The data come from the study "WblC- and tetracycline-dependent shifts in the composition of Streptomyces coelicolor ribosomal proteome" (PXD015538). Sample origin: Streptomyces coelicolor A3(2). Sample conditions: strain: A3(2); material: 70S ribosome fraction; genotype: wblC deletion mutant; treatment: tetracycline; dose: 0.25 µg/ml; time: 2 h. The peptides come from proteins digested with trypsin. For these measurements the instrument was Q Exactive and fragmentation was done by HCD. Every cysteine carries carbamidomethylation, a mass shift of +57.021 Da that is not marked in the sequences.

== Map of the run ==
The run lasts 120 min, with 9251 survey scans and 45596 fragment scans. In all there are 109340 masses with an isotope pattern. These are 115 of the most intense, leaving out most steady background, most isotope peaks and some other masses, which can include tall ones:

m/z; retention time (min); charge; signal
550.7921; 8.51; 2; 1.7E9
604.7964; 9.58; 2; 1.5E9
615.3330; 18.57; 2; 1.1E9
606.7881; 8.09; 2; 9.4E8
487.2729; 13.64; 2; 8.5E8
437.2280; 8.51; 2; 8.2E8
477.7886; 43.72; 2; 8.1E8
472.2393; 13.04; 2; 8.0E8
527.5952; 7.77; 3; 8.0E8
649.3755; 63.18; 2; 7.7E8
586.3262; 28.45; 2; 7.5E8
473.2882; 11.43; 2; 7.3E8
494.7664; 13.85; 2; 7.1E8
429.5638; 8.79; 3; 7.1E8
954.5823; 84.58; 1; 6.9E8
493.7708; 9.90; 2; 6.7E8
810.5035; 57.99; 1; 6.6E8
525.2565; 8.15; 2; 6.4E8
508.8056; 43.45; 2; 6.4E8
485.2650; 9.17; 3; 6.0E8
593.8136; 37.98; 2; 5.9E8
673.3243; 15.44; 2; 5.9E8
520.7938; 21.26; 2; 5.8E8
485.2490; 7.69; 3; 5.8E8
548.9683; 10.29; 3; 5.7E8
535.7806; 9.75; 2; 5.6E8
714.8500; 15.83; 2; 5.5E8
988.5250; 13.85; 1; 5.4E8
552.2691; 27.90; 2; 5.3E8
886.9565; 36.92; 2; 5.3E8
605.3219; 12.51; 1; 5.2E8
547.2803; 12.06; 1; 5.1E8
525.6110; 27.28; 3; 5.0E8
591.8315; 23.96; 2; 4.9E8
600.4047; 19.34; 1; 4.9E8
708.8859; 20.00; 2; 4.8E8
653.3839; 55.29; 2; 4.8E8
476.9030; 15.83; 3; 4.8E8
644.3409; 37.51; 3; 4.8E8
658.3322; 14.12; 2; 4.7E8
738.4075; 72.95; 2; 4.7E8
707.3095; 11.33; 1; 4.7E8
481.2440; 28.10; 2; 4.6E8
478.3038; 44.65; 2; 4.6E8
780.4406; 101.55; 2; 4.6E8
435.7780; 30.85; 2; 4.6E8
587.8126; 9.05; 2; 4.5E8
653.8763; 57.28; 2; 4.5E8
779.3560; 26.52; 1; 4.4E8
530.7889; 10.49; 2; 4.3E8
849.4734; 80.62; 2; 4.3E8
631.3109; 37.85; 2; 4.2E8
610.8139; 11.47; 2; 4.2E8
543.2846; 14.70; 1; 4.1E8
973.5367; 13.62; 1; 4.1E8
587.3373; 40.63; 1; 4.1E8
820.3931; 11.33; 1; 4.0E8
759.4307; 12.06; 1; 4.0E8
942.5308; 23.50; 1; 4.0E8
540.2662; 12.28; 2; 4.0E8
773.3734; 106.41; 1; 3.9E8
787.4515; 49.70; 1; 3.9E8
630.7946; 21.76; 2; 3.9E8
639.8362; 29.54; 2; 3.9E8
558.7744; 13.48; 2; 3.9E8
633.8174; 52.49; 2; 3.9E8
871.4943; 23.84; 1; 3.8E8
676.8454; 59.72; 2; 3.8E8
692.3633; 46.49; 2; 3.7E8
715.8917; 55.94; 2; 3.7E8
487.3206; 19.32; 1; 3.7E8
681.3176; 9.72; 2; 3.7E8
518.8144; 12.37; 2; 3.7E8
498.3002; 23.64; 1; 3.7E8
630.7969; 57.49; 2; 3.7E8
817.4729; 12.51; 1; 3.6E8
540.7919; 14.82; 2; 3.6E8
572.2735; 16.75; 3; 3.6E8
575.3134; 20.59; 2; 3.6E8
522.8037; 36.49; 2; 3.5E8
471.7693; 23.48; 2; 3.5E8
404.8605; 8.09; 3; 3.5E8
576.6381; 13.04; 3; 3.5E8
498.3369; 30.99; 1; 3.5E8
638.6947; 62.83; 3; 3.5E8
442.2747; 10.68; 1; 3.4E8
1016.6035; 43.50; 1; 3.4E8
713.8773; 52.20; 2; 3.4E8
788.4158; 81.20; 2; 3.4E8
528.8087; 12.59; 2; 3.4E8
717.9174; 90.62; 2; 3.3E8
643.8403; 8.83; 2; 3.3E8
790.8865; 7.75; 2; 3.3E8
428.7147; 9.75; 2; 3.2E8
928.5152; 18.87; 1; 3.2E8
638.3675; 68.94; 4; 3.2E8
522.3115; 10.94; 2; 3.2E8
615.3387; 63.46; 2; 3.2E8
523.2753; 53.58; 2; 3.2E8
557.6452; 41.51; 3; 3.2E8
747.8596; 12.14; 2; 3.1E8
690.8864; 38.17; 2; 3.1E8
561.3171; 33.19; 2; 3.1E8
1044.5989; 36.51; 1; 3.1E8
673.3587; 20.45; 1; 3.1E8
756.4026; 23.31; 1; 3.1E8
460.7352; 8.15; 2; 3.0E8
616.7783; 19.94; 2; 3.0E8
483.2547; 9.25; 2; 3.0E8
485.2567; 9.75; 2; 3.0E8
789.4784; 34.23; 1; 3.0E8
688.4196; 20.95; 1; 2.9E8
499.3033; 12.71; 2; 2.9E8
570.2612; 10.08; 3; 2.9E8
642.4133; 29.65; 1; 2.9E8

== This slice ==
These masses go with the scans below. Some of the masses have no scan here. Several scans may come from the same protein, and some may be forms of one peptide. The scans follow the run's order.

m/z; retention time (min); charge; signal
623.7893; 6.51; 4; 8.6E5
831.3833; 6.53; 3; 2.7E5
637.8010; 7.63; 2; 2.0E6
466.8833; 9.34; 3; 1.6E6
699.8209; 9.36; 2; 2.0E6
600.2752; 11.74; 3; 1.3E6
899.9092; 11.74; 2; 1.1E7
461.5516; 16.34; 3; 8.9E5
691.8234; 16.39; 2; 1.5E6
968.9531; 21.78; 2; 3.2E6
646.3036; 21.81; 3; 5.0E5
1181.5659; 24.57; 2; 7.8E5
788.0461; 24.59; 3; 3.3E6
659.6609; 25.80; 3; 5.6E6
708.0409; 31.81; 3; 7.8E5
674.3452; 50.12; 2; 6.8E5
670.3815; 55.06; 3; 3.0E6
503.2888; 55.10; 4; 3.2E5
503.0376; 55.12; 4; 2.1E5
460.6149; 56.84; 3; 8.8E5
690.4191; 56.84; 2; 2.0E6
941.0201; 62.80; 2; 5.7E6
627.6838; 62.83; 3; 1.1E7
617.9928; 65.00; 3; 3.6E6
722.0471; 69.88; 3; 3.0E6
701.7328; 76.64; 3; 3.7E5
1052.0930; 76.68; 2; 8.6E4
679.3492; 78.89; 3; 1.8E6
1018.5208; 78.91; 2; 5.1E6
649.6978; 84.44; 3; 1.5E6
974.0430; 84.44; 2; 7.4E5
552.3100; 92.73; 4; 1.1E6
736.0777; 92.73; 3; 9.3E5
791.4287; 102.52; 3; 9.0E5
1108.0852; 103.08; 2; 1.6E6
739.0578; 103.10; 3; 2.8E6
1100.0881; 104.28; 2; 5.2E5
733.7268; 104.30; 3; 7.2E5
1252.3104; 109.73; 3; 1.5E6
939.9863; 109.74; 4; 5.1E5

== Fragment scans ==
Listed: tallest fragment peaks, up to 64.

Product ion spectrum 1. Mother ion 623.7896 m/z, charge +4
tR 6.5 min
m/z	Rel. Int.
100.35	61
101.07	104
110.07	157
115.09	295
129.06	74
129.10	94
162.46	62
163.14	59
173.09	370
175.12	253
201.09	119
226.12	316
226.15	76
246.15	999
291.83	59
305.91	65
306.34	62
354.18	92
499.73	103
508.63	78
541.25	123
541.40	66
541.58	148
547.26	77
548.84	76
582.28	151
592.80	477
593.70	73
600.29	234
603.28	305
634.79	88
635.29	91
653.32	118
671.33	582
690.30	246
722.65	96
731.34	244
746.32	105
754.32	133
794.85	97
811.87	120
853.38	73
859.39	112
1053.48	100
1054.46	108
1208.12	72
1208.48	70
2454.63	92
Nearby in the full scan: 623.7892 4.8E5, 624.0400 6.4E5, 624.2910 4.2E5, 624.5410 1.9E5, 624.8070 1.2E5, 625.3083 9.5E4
Proposed sequence: AEPKADTSAPQQSQGHQQGQGDAR, 0.90
Source protein: Transcription termination factor Rho (rho, Q8CJR6)
Ion assignments:
Imm-Q 101.07
Imm-H 110.07
a(2) 173.09
y(1) 175.12
b(2) 201.09
internal PQ 226.12
internal PK 226.15
y(2) 246.15
internal PQQ 354.18
y(15)(3+) 541.25
y(15)(3+)+i 541.58
internal PKADTS 600.29
y(6) 603.28
y(12)(2+) 634.79
y(12)(2+)+i 635.29
y(13)-NH3(2+) 690.30
y(7) 731.34
y(14)-NH3(2+) 754.32
b(9)-H2O 853.38
y(8) 859.39
y(10) 1053.48

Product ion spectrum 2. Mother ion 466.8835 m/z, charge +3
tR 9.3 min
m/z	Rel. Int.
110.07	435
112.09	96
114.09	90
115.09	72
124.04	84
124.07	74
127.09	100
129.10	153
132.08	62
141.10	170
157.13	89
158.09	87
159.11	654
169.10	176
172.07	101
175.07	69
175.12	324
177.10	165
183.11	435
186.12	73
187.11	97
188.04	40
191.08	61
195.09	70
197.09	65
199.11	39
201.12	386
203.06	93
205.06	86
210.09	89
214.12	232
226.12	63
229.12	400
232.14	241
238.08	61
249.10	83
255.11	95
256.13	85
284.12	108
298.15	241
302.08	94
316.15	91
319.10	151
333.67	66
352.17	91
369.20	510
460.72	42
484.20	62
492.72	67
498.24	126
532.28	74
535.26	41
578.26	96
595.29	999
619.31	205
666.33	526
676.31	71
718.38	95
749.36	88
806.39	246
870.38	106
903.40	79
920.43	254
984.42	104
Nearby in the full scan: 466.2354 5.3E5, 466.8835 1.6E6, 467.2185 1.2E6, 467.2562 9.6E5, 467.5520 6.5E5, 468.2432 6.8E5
Proposed sequence: LDSVNGM[+15.9949]APEHGR, 0.99
Source protein: Transcription termination factor Rho (rho, Q8CJR6)
Ion assignments:
Imm-H 110.07
Imm-R-NH3 112.09
internal AP-CO 141.10
y(1)-NH3 158.09
internal SV-CO 159.11
internal AP 169.10
internal NG 172.07
internal DS-CO 175.07
y(1) 175.12
internal VN-CO 186.12
internal SV 187.11
internal HG 195.09
a(2) 201.12
internal DS 203.06
internal GM[+15.9949] 205.06
internal VN 214.12
b(2) 229.12
y(2) 232.14
y(5)(2+) 298.15
b(3) 316.15
internal NGM[+15.9949] 319.10
y(6)(2+) 333.67
y(3)-NH3 352.17
y(3) 369.20
y(9)-CH4SO(2+) 460.72
y(9)-NH3(2+) 484.20
y(9)(2+) 492.72
y(4) 498.24
y(5)-NH3 578.26
y(5) 595.29
y(6) 666.33
y(7)-CH4SO 749.36
y(8)-CH4SO 806.39
y(8) 870.38
y(9)-CH4SO 920.43
y(9) 984.42

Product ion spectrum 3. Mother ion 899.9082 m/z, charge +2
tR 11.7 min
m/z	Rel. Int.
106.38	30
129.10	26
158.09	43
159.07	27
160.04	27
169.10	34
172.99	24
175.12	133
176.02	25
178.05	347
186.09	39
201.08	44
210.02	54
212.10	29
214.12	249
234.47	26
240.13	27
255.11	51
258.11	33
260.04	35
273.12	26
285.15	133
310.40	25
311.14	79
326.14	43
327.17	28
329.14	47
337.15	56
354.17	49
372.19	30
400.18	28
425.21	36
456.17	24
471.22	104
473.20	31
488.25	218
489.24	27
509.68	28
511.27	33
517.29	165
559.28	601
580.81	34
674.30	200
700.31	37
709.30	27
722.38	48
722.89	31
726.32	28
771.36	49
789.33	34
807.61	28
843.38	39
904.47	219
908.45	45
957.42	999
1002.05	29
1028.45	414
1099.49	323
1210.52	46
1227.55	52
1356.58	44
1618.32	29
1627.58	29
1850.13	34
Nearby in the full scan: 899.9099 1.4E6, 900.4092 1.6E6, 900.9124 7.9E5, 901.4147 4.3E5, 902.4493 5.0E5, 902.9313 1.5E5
Proposed sequence: VNASAEQAAPADDAPSER, 0.99
Source protein: Transcription termination factor Rho (rho, Q8CJR6)
Ion assignments:
y(1)-NH3 158.09
internal AS 159.07
internal AP 169.10
y(1) 175.12
internal NA 186.09
internal AE 201.08
b(2) 214.12
internal AAP 240.13
internal NAS-H2O 255.11
internal EQ 258.11
internal NAS 273.12
b(3) 285.15
internal AEQ 329.14
b(4)-H2O 354.17
b(4) 372.19
internal AEQA 400.18
b(5)-H2O 425.21
y(4)-NH3 471.22
y(4) 488.25
y(5) 559.28
y(6) 674.30
b(7) 700.31
b(8) 771.36
y(7) 789.33
y(9) 957.42
y(10) 1028.45
y(11) 1099.49
y(12)-NH3 1210.52
y(12) 1227.55
y(13) 1356.58

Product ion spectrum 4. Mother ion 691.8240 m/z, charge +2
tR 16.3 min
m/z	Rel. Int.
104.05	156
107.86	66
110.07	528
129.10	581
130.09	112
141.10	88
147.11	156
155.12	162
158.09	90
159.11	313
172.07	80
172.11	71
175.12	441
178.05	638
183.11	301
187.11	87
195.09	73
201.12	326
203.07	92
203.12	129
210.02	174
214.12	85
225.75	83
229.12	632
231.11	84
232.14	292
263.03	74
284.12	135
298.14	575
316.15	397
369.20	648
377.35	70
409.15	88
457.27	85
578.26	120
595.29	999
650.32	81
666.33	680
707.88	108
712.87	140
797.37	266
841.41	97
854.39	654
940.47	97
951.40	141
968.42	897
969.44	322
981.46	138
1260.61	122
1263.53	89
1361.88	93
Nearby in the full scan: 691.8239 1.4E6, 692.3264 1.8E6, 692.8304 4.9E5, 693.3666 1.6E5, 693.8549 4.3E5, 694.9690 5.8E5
Relative to scan 2, this peptide measures about 16.00 Da lighter. Recurring here: scan 2's b(2), b(3), y(1), y(2), y(3), y(5) and y(6). Shifted by that mass: that scan's y(8) to 854.39, y(9) to 968.42.
Proposed sequence: LDSVNGMAPEHGR, 0.99
Source protein: Transcription termination factor Rho (rho, Q8CJR6)
Ion assignments:
Imm-M 104.05
Imm-H 110.07
y(1)-NH3 158.09
internal SV-CO 159.11
internal NG 172.07
y(1) 175.12
internal SV 187.11
internal HG 195.09
a(2) 201.12
internal DS 203.07
internal VN 214.12
b(2) 229.12
y(2) 232.14
b(3)-H2O 298.14
b(3) 316.15
y(3) 369.20
y(5)-NH3 578.26
y(5) 595.29
y(6) 666.33
y(7) 797.37
y(8) 854.39
y(9)-NH3 951.40
y(9) 968.42

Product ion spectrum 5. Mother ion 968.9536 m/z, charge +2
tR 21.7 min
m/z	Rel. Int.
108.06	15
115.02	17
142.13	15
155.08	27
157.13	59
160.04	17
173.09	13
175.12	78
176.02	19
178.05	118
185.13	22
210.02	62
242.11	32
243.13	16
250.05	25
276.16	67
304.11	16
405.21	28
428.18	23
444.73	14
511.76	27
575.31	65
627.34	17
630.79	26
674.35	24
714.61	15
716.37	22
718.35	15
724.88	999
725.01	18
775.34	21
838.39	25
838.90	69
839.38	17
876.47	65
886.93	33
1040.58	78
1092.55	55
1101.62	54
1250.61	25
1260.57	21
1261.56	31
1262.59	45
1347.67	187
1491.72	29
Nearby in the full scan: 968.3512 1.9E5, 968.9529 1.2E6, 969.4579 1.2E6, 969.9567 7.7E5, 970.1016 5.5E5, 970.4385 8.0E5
Proposed sequence: ATSDAGSPSATDTTVAVETR, 0.99
Source protein: Transcription termination factor Rho (rho, Q8CJR6)
Ion assignments:
b(2)-H2O 155.08
b(2) 173.09
y(1) 175.12
b(3)-H2O 242.11
y(2) 276.16
y(3) 405.21
b(5)-H2O 428.18
y(5) 575.31
y(8) 876.47
y(10) 1092.55
y(12) 1250.61
y(13) 1347.67
y(15) 1491.72

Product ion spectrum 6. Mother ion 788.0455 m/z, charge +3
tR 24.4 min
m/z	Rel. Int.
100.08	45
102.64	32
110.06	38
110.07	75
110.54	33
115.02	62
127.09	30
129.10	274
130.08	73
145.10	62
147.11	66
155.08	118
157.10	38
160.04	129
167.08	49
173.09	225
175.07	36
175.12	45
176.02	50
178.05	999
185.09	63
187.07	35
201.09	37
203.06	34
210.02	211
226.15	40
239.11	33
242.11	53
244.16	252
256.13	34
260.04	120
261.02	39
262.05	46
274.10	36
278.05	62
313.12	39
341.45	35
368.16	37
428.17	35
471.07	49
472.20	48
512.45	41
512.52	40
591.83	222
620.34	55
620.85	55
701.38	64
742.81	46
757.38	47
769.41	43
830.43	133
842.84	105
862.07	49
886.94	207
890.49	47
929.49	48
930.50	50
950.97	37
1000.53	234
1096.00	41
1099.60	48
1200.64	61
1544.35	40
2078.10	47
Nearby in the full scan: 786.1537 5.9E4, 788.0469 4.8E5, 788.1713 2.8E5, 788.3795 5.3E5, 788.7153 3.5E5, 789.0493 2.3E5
Relative to scan 5, the neutral mass is about 425.22 Da heavier. Shared peaks include scan 5's b(2). Shifted by that mass: scan 5's y(2) to 701.38 (y(6) here), y(3) to 830.43 (y(7) here), y(5) to 1000.53 (y(9) here).
Proposed sequence: ATSDAGSPSATDTTVAVETRAEPK, 0.90
Source protein: Transcription termination factor Rho (rho, Q8CJR6)
Ion assignments:
y(1)-H2O 129.10
y(1)-NH3 130.08
a(2) 145.10
y(1) 147.11
b(2)-H2O 155.08
b(2) 173.09
y(2)-H2O 226.15
b(3)-H2O 242.11
y(2) 244.16
internal PSA 256.13
internal SDA 274.10
b(5)-H2O 428.17
internal PSATD 472.20
y(11)-H2O(2+) 591.83
y(6) 701.38
y(7) 830.43
y(17)(2+) 886.94
y(8) 929.49
y(8)+i 930.50
y(9) 1000.53
y(10) 1099.60
y(11) 1200.64

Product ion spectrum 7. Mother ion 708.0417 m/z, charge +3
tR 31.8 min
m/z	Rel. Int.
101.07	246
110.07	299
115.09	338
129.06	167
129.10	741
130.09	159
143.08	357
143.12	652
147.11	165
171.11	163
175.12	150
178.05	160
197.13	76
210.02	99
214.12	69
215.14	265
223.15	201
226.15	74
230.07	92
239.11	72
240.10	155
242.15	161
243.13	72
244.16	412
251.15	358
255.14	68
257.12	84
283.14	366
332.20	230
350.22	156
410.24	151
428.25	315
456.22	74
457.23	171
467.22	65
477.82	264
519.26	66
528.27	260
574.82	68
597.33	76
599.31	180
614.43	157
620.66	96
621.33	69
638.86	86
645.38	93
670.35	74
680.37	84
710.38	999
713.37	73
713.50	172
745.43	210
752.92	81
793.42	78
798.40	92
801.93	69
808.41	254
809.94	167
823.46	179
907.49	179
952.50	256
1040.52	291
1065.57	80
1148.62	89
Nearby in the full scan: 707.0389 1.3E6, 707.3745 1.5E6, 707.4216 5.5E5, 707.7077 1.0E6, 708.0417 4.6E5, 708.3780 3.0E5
Proposed sequence: AAADKAAAQQQIEIPGQPSPK via the M+3 peak, 0.98
Source protein: Transcription termination factor Rho (rho, Q8CJR6)
Ion assignments:
Imm-Q 101.07
a(2) 115.09
y(1)-H2O 129.10
y(1)-NH3 130.09
b(2) 143.08
y(1) 147.11
b(3) 214.12
y(2)-H2O 226.15
y(2) 244.16
internal PGQ 283.14
y(4)-H2O 410.24
y(4) 428.25
internal AQQQ 456.22
b(5) 457.23
internal PGQPS 467.22
b(6) 528.27
y(11)(2+) 597.33
b(7) 599.31
b(8) 670.35
y(7) 710.38
b(9) 798.40
y(8) 823.46
y(9) 952.50

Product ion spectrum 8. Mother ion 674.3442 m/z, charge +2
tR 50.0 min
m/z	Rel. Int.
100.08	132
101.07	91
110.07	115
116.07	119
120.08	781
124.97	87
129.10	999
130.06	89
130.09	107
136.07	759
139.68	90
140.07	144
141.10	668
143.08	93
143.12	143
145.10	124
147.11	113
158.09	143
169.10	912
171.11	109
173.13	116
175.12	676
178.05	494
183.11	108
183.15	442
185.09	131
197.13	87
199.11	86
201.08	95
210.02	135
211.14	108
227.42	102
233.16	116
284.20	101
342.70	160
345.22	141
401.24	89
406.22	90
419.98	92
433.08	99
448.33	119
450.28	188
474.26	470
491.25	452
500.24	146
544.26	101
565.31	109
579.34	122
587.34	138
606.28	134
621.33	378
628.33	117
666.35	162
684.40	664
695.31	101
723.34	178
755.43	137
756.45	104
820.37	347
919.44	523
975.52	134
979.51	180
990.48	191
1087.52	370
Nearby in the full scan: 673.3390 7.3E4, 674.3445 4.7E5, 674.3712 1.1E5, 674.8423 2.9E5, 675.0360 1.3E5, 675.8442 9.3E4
Proposed sequence: IFPAVDVDASGTR, 0.99
Source protein: Transcription termination factor Rho (rho, Q8CJR6)
Ion assignments:
Imm-F 120.08
y(1)-NH3 158.09
y(1) 175.12
a(2) 233.16
y(5) 491.25
y(11)(2+) 544.26
y(6) 606.28
y(8) 820.37
y(9) 919.44
y(10) 990.48
y(11) 1087.52

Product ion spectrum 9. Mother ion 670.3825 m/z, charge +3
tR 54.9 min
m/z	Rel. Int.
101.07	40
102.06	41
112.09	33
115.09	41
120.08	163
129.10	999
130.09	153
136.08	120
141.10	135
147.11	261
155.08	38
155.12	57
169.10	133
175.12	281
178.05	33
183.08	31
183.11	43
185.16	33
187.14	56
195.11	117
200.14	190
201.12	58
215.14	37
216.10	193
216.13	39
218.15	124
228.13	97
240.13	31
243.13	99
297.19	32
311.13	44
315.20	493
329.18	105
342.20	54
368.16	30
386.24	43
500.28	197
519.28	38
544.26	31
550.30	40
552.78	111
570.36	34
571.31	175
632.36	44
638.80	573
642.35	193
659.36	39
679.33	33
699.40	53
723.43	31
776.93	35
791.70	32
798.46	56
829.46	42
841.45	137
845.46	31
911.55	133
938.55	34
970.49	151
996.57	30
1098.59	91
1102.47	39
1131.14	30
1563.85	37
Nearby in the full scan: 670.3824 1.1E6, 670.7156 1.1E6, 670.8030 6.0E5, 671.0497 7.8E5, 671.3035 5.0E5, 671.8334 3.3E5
Proposed sequence: KSQLIEVIKEAQAAGGAPAK, 0.99
Source protein: Transcription termination factor Rho (rho, Q8CJR6)
Ion assignments:
Imm-Q 101.07
Imm-E 102.06
y(1)-H2O 129.10
y(1)-NH3 130.09
y(1) 147.11
y(2)-H2O 200.14
y(2)-NH3 201.12
b(2) 216.13
y(2) 218.15
internal APA 240.13
y(3)-H2O 297.19
y(3) 315.20
internal SQL 329.18
internal IEV 342.20
y(4) 386.24
y(6) 500.28
b(5) 570.36
y(7) 571.31
y(8) 642.35
b(6) 699.40
y(16)(2+) 776.93
b(7) 798.46
y(10) 841.45
b(8) 911.55
y(11) 970.49
y(12) 1098.59

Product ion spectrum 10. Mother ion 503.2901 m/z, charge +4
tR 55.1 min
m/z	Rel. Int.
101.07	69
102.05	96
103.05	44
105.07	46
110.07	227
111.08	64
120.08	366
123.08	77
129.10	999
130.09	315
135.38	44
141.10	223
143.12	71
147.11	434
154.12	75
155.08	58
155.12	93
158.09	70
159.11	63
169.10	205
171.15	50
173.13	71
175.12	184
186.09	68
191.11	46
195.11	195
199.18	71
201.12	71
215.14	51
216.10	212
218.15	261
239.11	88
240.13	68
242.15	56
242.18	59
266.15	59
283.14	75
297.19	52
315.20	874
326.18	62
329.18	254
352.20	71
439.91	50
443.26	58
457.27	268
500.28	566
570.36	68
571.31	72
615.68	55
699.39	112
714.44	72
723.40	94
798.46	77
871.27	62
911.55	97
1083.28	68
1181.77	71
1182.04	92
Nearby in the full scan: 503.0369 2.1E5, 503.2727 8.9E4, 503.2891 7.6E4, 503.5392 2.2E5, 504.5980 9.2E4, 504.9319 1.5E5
Proposed sequence: KSQLIEVIKEAQAAGGAPAK via the M+1 peak, 0.99
Source protein: Transcription termination factor Rho (rho, Q8CJR6)
Ion assignments:
Imm-Q 101.07
Imm-E 102.05
y(1)-H2O 129.10
y(1)-NH3 130.09
y(1) 147.11
internal AGG 186.09
y(2)-NH3 201.12
y(2) 218.15
internal APA 240.13
internal GGAP 283.14
y(3)-H2O 297.19
y(3) 315.20
b(3)-H2O 326.18
internal SQL 329.18
y(5) 443.26
b(4) 457.27
y(6) 500.28
b(5) 570.36
y(7) 571.31
b(6) 699.39
b(7) 798.46
b(8) 911.55

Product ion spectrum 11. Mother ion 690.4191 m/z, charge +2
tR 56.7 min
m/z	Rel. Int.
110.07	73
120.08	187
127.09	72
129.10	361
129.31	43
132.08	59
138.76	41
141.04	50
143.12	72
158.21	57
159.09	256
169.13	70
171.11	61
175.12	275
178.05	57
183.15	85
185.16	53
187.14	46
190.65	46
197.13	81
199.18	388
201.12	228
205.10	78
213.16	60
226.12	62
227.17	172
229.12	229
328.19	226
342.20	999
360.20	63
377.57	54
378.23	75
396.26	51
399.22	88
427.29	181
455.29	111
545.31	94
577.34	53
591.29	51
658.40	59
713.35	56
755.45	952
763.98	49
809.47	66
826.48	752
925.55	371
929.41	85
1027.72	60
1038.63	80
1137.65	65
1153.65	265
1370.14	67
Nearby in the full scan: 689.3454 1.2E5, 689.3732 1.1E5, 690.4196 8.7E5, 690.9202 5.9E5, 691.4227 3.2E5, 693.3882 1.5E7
Proposed sequence: IIDLVAPIGKGQR, 0.99
Source protein: Transcription termination factor Rho (rho, Q8CJR6)
Ion assignments:
internal VA-CO 143.12
internal VA 171.11
y(1) 175.12
internal LV-CO 185.16
a(2) 199.18
internal ID-CO 201.12
internal LV 213.16
b(2) 227.17
internal ID 229.12
internal DLV 328.19
b(3) 342.20
y(3) 360.20
y(7)(2+) 378.23
internal PIGK 396.26
internal DLVA 399.22
a(4) 427.29
b(4) 455.29
y(5) 545.31
y(11)(2+) 577.34
y(6) 658.40
y(7) 755.45
y(8)-NH3 809.47
y(8) 826.48
y(9) 925.55
y(10) 1038.63
y(11) 1153.65

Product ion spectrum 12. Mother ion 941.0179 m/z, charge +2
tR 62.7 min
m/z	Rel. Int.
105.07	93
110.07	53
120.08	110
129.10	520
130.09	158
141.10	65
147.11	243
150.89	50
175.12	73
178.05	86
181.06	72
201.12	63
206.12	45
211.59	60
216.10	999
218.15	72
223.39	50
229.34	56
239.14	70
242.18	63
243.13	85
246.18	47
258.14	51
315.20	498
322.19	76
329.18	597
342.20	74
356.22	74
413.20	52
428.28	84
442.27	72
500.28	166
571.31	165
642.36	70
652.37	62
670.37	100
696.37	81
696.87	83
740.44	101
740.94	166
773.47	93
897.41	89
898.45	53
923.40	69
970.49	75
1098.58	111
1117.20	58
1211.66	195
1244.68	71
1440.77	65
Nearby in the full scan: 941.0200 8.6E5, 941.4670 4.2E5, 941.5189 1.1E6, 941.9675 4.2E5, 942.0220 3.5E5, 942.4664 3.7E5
Relative to scan 9, this peptide measures about 128.10 Da lighter. Shared peaks include that scan's y(1), y(2), y(3), y(6), y(8), y(11) and y(12). Shifted by that mass: that scan's b(5) to 442.27 (b(4) here), b(6) to 571.31 (b(5) here), b(7) to 670.37 (b(6) here).
Proposed sequence: SQLIEVIKEAQAAGGAPAK, 0.99
Source protein: Transcription termination factor Rho (rho, Q8CJR6)
Ion assignments:
y(1)-H2O 129.10
y(1)-NH3 130.09
y(1) 147.11
y(2)-NH3 201.12
b(2) 216.10
y(2) 218.15
internal IK 242.18
internal IE 243.13
y(3) 315.20
b(3) 329.18
internal IEV 342.20
internal LIE 356.22
b(4) 442.27
y(6) 500.28
b(5) 571.31
y(8) 642.36
b(6)-H2O 652.37
b(6) 670.37
y(11) 970.49
y(12) 1098.58
y(13) 1211.66

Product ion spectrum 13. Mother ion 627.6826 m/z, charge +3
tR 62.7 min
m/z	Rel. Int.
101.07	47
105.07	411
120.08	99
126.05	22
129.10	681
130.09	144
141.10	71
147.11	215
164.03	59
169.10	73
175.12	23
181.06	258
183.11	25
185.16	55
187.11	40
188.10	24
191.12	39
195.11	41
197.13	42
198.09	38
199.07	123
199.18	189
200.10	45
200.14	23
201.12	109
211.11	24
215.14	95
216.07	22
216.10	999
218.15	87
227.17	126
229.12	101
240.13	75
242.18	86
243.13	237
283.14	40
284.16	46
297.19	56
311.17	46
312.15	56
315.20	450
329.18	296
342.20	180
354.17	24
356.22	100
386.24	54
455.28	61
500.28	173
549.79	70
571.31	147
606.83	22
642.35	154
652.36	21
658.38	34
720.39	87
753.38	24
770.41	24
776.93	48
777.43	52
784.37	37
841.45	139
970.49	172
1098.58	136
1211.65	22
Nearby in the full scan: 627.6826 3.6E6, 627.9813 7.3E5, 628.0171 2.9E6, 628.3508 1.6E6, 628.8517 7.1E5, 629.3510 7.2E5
The same neutral mass as scan 12, at another charge and at about the same time. The peaks in common include scan 12's b(3), y(1), y(2), y(3), y(6), y(8), y(11) and y(12).
Proposed sequence: SQLIEVIKEAQAAGGAPAK, 0.99
Source protein: Transcription termination factor Rho (rho, Q8CJR6)
Ion assignments:
Imm-Q 101.07
y(1)-H2O 129.10
y(1)-NH3 130.09
internal AP-CO 141.10
y(1) 147.11
internal AP 169.10
a(2) 188.10
b(2)-H2O 198.09
b(2)-NH3 199.07
internal LI-CO 199.18
internal AQ 200.10
y(2)-H2O 200.14
y(2)-NH3 201.12
internal EV-H2O 211.11
internal IE-CO 215.14
b(2) 216.10
y(2) 218.15
internal LI 227.17
internal EV 229.12
internal APA 240.13
internal IK 242.18
internal IE 243.13
internal GGAP 283.14
y(3)-H2O 297.19
b(3)-H2O 311.17
b(3)-NH3 312.15
y(3) 315.20
b(3) 329.18
internal IEV 342.20
internal LIE 356.22
y(4) 386.24
internal LIEV 455.28
y(6) 500.28
y(12)(2+) 549.79
y(8) 642.35
b(6)-H2O 652.36
y(15)(2+) 720.39
y(9)-NH3 753.38
y(9) 770.41
y(16)(2+) 776.93
y(16)(2+)+i 777.43
y(10) 841.45
y(11) 970.49
y(12) 1098.58

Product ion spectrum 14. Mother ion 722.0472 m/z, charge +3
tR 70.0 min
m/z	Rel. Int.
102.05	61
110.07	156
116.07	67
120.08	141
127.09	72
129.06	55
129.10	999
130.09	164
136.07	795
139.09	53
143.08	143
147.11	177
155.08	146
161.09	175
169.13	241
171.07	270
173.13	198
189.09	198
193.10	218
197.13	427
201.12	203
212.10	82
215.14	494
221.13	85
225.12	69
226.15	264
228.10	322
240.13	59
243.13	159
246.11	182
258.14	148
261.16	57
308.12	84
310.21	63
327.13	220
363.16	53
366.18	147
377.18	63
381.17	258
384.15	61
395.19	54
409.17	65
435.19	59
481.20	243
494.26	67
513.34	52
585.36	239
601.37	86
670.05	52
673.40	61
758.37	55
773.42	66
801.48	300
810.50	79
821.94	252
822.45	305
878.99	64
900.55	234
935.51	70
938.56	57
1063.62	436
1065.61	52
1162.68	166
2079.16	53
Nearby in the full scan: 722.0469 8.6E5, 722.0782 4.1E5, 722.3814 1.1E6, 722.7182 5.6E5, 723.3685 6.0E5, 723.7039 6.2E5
Proposed sequence: TSGYLPGPNDVYVSLAQVRK, 0.99
Source protein: Transcription termination factor Rho (rho, Q8CJR6)
Ion assignments:
y(1)-H2O 129.10
y(1)-NH3 130.09
Imm-Y 136.07
y(1) 147.11
a(2) 161.09
b(2)-H2O 171.07
b(2) 189.09
b(3)-H2O 228.10
b(3) 246.11
internal SGY 308.12
internal PND 327.13
internal PGPN 366.18
a(4) 381.17
internal GPND 384.15
b(4) 409.17
internal PGPND 481.20
y(5) 601.37
y(14)(2+) 773.42
y(7) 801.48
y(15)(2+) 821.94
y(15)(2+)+i 822.45
y(8) 900.55
y(9) 1063.62
y(10) 1162.68

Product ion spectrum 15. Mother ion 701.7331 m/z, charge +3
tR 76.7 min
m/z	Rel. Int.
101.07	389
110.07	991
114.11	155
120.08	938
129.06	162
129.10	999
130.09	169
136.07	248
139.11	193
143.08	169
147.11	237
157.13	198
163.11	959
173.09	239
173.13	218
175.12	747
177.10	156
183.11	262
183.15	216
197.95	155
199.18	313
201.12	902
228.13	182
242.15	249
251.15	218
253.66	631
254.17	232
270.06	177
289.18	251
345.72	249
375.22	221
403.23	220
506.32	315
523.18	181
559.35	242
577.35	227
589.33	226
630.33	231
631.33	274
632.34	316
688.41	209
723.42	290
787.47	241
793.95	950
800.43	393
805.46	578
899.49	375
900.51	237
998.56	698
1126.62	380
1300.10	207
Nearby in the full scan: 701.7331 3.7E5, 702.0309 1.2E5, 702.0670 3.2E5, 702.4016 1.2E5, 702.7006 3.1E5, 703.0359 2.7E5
Proposed sequence: RVLHALDQQQAIELLLDK, 0.90
Source protein: Transcription termination factor Rho (rho, Q8CJR6)
Ion assignments:
Imm-Q 101.07
Imm-H 110.07
b(2)-NH3(2+) 120.08
y(1)-H2O 129.10
y(1)-NH3 130.09
y(1) 147.11
b(4)(2+) 253.66
b(5)(2+) 289.18
b(6)(2+) 345.72
y(3) 375.22
b(7)(2+) 403.23
b(4) 506.32
b(5)-H2O 559.35
b(5) 577.35
b(7) 805.46

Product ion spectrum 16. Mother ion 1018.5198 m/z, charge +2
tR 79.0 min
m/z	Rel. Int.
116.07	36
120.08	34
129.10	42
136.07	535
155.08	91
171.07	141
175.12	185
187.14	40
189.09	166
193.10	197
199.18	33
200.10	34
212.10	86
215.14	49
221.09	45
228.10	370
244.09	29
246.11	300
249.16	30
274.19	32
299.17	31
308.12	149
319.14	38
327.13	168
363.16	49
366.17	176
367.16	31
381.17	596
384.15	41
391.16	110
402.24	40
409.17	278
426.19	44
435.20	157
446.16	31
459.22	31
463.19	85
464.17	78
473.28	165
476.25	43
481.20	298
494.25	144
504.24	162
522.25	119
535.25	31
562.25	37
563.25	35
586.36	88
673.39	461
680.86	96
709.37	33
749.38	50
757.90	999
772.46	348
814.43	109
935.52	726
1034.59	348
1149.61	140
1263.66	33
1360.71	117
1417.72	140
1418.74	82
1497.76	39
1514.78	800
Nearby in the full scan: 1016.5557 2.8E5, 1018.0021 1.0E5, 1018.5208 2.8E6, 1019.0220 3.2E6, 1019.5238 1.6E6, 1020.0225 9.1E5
Against scan 14, this peptide measures about 128.09 Da lighter. Shared peaks include scan 14's b(2), b(3) and b(4). Moved by the same mass: scan 14's y(5) to 473.28 (y(4) here), y(7) to 673.39 (y(6) here), y(8) to 772.46 (y(7) here), y(9) to 935.52 (y(8) here), y(10) to 1034.59 (y(9) here).
Proposed sequence: TSGYLPGPNDVYVSLAQVR, 0.99
Source protein: Transcription termination factor Rho (rho, Q8CJR6)
Ion assignments:
Imm-Y 136.07
internal PG 155.08
b(2)-H2O 171.07
y(1) 175.12
b(2) 189.09
internal GY-CO 193.10
internal AQ 200.10
internal PN 212.10
internal GY 221.09
b(3)-H2O 228.10
b(3) 246.11
y(2) 274.19
internal SGY 308.12
internal PND 327.13
internal PGPN 366.17
a(4) 381.17
internal GPND 384.15
b(4)-H2O 391.16
y(3) 402.24
b(4) 409.17
y(4) 473.28
internal PGPND 481.20
b(5)-H2O 504.24
b(5) 522.25
y(5) 586.36
y(6) 673.39
y(12)(2+) 680.86
y(13)(2+) 709.37
y(14)-NH3(2+) 749.38
y(14)(2+) 757.90
y(7) 772.46
y(15)(2+) 814.43
y(8) 935.52
y(9) 1034.59
y(10) 1149.61
y(11) 1263.66
y(12) 1360.71
y(13) 1417.72
y(14)-NH3 1497.76
y(14) 1514.78

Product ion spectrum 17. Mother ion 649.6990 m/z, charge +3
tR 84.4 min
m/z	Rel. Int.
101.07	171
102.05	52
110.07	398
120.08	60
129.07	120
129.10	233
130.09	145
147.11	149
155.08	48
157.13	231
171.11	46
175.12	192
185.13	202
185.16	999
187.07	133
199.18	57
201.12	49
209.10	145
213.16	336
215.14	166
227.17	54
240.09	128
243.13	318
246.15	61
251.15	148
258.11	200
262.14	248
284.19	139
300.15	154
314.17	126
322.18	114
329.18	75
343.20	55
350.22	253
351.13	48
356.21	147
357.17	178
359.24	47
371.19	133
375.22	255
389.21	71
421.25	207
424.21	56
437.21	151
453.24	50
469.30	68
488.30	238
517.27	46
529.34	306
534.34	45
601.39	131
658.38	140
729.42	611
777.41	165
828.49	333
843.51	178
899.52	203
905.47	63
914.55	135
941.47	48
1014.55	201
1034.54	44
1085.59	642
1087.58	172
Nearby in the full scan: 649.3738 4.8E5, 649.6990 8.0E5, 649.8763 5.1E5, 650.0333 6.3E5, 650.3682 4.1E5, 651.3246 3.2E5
Relative to scan 15, this peptide measures about 156.10 Da lighter. Recurring here: scan 15's y(1) and y(3). Shifted by that mass: scan 15's b(4) to 350.22 (b(3) here), b(5) to 421.25 (b(4) here).
Proposed sequence: VLHALDQQQAIELLLDK, 0.99
Source protein: Transcription termination factor Rho (rho, Q8CJR6)
Ion assignments:
Imm-Q 101.07
Imm-E 102.05
Imm-H 110.07
y(1)-H2O 129.10
y(1)-NH3 130.09
y(1) 147.11
a(2) 185.16
b(2) 213.16
y(2) 262.14
internal ALD 300.15
internal AIE 314.17
internal LHA 322.18
b(3) 350.22
internal IEL 356.21
internal LDQ 357.17
y(3) 375.22
b(7)(2+) 389.21
b(4) 421.25
internal HALD 437.21
b(8)(2+) 453.24
internal IELL 469.30
y(4) 488.30
b(9)(2+) 517.27
b(5) 534.34
y(5) 601.39
b(7) 777.41
y(7) 843.51
b(8) 905.47
y(8) 914.55
Probably mixed in: VIADAVAEGLIAR (2+, m/z 649.37): y(1) 175.12, y(2) 246.15, b(3) 284.19, y(3) 359.24, y(5) 529.34, y(6) 658.38, y(7) 729.42, y(8) 828.49, y(9) 899.52, y(10) 1014.55, y(11) 1085.59

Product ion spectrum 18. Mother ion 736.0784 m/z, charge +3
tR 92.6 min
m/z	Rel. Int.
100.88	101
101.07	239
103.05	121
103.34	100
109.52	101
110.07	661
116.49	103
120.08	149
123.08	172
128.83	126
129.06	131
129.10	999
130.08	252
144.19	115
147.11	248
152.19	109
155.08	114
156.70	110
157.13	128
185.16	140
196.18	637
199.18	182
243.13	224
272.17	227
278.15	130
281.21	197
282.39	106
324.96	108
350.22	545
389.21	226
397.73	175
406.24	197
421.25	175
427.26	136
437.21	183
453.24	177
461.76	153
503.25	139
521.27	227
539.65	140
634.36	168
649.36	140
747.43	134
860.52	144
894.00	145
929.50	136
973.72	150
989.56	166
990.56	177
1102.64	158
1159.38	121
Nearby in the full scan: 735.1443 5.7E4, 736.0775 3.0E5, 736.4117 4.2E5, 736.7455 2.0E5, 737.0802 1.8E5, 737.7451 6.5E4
Relative to scan 17, the neutral mass is about 259.14 Da heavier. Shared peaks include scan 17's b(3), b(4), b(7)(2+), b(8)(2+) and y(1). Shifted by that mass: scan 17's y(2) to 521.27 (y(4) here), y(3) to 634.36 (y(5) here), y(4) to 747.43 (y(6) here), y(5) to 860.52 (y(7) here), y(7) to 1102.64 (y(9) here).
Proposed sequence: VLHALDQQQAIELLLDKMK, 0.99
Source protein: Transcription termination factor Rho (rho, Q8CJR6)
Ion assignments:
Imm-Q 101.07
Imm-H 110.07
y(1)-H2O 129.10
y(1)-NH3 130.08
y(1) 147.11
a(2) 185.16
y(2) 278.15
b(3) 350.22
b(7)(2+) 389.21
y(3) 406.24
b(4) 421.25
internal HALD 437.21
b(8)(2+) 453.24
y(4)-H2O 503.25
y(4) 521.27
y(5) 634.36
b(6) 649.36
y(6) 747.43
y(7) 860.52
y(8) 989.56
y(8)+i 990.56
y(9) 1102.64

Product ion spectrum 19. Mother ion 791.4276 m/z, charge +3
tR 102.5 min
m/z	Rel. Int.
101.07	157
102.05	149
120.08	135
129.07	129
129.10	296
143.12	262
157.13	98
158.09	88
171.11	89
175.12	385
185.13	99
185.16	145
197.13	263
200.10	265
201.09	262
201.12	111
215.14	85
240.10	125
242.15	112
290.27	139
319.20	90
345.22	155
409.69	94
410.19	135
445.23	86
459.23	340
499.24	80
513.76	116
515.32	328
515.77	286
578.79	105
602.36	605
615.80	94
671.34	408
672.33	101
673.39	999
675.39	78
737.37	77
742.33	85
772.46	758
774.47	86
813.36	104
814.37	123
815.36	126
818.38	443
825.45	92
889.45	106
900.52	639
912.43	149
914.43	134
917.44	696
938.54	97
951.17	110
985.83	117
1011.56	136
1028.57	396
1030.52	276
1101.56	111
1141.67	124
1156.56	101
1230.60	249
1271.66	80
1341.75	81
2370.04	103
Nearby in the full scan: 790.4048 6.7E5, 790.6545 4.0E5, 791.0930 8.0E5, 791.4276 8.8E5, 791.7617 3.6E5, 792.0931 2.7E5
Proposed sequence: RGTGLEGM[+15.9949]VLAELQQVASGLGIR via the M+1 peak, 0.99
Source protein: Transcription termination factor Rho (rho, Q8CJR6)
Ion assignments:
Imm-Q 101.07
Imm-E 102.05
internal GL-CO 143.12
internal LA-CO 157.13
b(3)(2+) 158.09
internal GL 171.11
y(1) 175.12
internal LA 185.13
internal AE 201.09
internal LQ 242.15
y(3) 345.22
b(8)(2+) 409.69
b(9)(2+) 459.23
y(5) 515.32
b(10)(2+) 515.77
y(6) 602.36
b(12)(2+) 615.80
b(7) 671.34
y(7) 673.39
y(8) 772.46
b(8) 818.38
a(9) 889.45
y(9) 900.52
b(9) 917.44
y(10)-NH3 1011.56
y(10) 1028.57
b(10) 1030.52
b(11) 1101.56
y(11) 1141.67
b(12) 1230.60
y(13) 1341.75

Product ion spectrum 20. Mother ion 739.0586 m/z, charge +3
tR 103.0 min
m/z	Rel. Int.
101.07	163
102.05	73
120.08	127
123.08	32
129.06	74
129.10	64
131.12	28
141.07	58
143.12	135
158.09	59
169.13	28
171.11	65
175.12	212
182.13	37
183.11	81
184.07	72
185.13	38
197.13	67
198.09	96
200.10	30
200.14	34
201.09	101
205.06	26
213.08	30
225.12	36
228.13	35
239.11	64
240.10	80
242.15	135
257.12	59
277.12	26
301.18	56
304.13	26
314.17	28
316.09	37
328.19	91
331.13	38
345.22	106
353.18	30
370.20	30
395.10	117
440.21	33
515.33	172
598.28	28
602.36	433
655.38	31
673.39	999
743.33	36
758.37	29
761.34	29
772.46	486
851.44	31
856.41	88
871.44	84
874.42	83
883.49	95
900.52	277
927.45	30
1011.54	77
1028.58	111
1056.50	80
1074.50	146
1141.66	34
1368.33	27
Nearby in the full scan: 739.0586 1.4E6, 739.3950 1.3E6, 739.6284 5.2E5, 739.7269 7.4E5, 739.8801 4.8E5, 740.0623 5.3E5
Proposed sequence: GTGLEGM[+15.9949]VLAELQQVASGLGIR, 0.99
Source protein: Transcription termination factor Rho (rho, Q8CJR6)
Ion assignments:
Imm-Q 101.07
Imm-E 102.05
b(2)-H2O 141.07
internal GL-CO 143.12
y(1)-NH3 158.09
internal GL 171.11
y(1) 175.12
internal LA 185.13
b(3)-H2O 198.09
internal QV-CO 200.14
internal AE 201.09
internal GM[+15.9949] 205.06
internal QV 228.13
internal LQ 242.15
internal QQ 257.12
internal GM[+15.9949]V 304.13
internal LAE 314.17
y(3)-NH3 328.19
y(3) 345.22
internal LQQ 370.20
b(5)-H2O 440.21
y(5) 515.33
b(7)-CH4SO 598.28
y(6) 602.36
y(7)-H2O 655.38
y(7) 673.39
b(8)-H2O 743.33
b(8) 761.34
y(8) 772.46
b(9)-H2O 856.41
b(9) 874.42
y(9)-NH3 883.49
y(9) 900.52
b(10)-H2O 927.45
y(10)-NH3 1011.54
y(10) 1028.58
b(11)-H2O 1056.50
b(11) 1074.50
y(11) 1141.66

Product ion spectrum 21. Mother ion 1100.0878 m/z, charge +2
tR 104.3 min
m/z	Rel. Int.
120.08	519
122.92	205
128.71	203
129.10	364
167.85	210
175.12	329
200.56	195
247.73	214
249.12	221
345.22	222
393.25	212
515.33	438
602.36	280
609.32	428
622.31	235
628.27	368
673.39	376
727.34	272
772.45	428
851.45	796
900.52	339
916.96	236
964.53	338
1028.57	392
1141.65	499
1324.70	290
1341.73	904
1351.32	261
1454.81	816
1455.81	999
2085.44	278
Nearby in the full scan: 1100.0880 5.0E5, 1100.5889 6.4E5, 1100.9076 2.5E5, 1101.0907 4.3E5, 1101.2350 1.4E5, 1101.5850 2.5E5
Against scan 20, the neutral mass is about 15.99 Da lighter. The peaks in common include scan 20's y(1), y(3), y(5), y(6), y(7), y(9), y(10) and y(11).
Proposed sequence: GTGLEGMVLAELQQVASGLGIR, 0.90
Source protein: Transcription termination factor Rho (rho, Q8CJR6)
Ion assignments:
y(1) 175.12
y(3) 345.22
y(5) 515.33
y(6) 602.36
b(7)-H2O 628.27
y(7) 673.39
b(8)-H2O 727.34
y(9) 900.52
y(10) 1028.57
y(11) 1141.65
y(13)-NH3 1324.70
y(13) 1341.73
y(14) 1454.81
y(14)+i 1455.81

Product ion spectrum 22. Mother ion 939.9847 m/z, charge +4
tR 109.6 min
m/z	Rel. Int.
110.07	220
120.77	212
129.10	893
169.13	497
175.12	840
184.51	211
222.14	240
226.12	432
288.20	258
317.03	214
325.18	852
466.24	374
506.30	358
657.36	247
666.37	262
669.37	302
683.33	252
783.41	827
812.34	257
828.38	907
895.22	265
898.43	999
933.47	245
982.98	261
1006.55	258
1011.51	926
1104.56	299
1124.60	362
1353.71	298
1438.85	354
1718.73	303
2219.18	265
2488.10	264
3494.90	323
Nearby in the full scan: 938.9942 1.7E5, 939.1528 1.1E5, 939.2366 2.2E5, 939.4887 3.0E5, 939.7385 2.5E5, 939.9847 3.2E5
Proposed sequence: GRDEIQEPQINEDDVLIPVAGILDILDNYAFIR via the M+3 peak, 0.85
Source protein: Transcription termination factor Rho (rho, Q8CJR6)
Ion assignments:
y(1) 175.12
internal PQ 226.12
y(2) 288.20
internal PVAG 325.18
y(4) 506.30
y(5) 669.37
y(6) 783.41
b(7) 828.38
y(7) 898.43
b(17)(2+) 982.98
y(8) 1011.51
y(9) 1124.60

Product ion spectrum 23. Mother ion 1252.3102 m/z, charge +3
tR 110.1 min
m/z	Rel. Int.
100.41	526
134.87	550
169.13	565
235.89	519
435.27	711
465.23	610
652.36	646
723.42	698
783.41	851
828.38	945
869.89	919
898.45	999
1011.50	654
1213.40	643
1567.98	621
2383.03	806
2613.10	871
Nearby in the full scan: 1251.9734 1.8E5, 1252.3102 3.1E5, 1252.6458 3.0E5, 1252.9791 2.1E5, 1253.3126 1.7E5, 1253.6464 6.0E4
Proposed sequence: GRDEIQEPQINEDDVLIPVAGILDILDNYAFIR via the M+1 peak, 0.60
Source protein: Transcription termination factor Rho (rho, Q8CJR6), if the peptide is right
Ion assignments:
y(3) 435.27
y(6) 783.41
b(7) 828.38
b(15)(2+) 869.89
y(7) 898.45

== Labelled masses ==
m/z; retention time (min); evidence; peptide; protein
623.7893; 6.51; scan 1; AEPKADTSAPQQSQGHQQGQGDAR; rho
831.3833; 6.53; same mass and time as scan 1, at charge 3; AEPKADTSAPQQSQGHQQGQGDAR; rho
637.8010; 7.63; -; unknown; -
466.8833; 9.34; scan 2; LDSVNGM[+15.9949]APEHGR; rho
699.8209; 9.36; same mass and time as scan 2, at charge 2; LDSVNGM[+15.9949]APEHGR; rho
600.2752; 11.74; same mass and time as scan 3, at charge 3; VNASAEQAAPADDAPSER; rho
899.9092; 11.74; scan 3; VNASAEQAAPADDAPSER; rho
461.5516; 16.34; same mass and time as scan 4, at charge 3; LDSVNGMAPEHGR; rho
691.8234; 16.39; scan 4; LDSVNGMAPEHGR; rho
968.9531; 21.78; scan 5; ATSDAGSPSATDTTVAVETR; rho
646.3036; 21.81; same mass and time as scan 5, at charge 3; ATSDAGSPSATDTTVAVETR; rho
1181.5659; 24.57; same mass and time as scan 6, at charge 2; ATSDAGSPSATDTTVAVETRAEPK; rho
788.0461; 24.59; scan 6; ATSDAGSPSATDTTVAVETRAEPK; rho
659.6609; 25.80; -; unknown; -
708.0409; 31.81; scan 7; AAADKAAAQQQIEIPGQPSPK via the M+3 peak; rho
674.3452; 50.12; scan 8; IFPAVDVDASGTR; rho
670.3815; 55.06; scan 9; KSQLIEVIKEAQAAGGAPAK; rho
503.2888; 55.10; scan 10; KSQLIEVIKEAQAAGGAPAK via the M+1 peak; rho
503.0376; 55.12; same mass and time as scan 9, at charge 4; KSQLIEVIKEAQAAGGAPAK; rho
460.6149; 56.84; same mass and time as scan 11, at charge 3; IIDLVAPIGKGQR; rho
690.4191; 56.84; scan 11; IIDLVAPIGKGQR; rho
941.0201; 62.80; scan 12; SQLIEVIKEAQAAGGAPAK; rho
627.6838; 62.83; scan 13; SQLIEVIKEAQAAGGAPAK; rho
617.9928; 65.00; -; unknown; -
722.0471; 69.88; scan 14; TSGYLPGPNDVYVSLAQVRK; rho
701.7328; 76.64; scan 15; RVLHALDQQQAIELLLDK; rho
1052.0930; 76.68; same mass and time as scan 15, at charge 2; RVLHALDQQQAIELLLDK; rho
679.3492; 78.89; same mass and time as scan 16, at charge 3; TSGYLPGPNDVYVSLAQVR; rho
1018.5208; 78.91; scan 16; TSGYLPGPNDVYVSLAQVR; rho
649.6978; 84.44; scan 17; VLHALDQQQAIELLLDK; rho
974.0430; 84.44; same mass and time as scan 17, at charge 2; VLHALDQQQAIELLLDK; rho
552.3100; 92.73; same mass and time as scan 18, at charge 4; VLHALDQQQAIELLLDKMK; rho
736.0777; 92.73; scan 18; VLHALDQQQAIELLLDKMK; rho
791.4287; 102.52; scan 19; RGTGLEGM[+15.9949]VLAELQQVASGLGIR via the M+1 peak; rho
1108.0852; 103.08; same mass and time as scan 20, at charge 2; GTGLEGM[+15.9949]VLAELQQVASGLGIR; rho
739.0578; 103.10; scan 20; GTGLEGM[+15.9949]VLAELQQVASGLGIR; rho
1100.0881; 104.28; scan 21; GTGLEGMVLAELQQVASGLGIR; rho
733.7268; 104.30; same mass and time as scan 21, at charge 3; GTGLEGMVLAELQQVASGLGIR; rho
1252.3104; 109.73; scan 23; GRDEIQEPQINEDDVLIPVAGILDILDNYAFIR via the M+1 peak (uncertain); rho, if the peptide is right
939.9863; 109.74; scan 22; GRDEIQEPQINEDDVLIPVAGILDILDNYAFIR via the M+3 peak; rho

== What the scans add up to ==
- Scans 1, 2, 3, 4, 5, 6, 7, 8, 9, 10, 11, 12, 13, 14, 15, 16, 17, 18, 19, 20, 21 and 22: 18 peptides of Transcription termination factor Rho (rho, Q8CJR6). These scans cover residues 36-58, 65-84, 130-168, 173-216, 303-355, 386-398, 428-440, 621-633 and 652-671 of its 694 residues. Scan 23 may belong here too.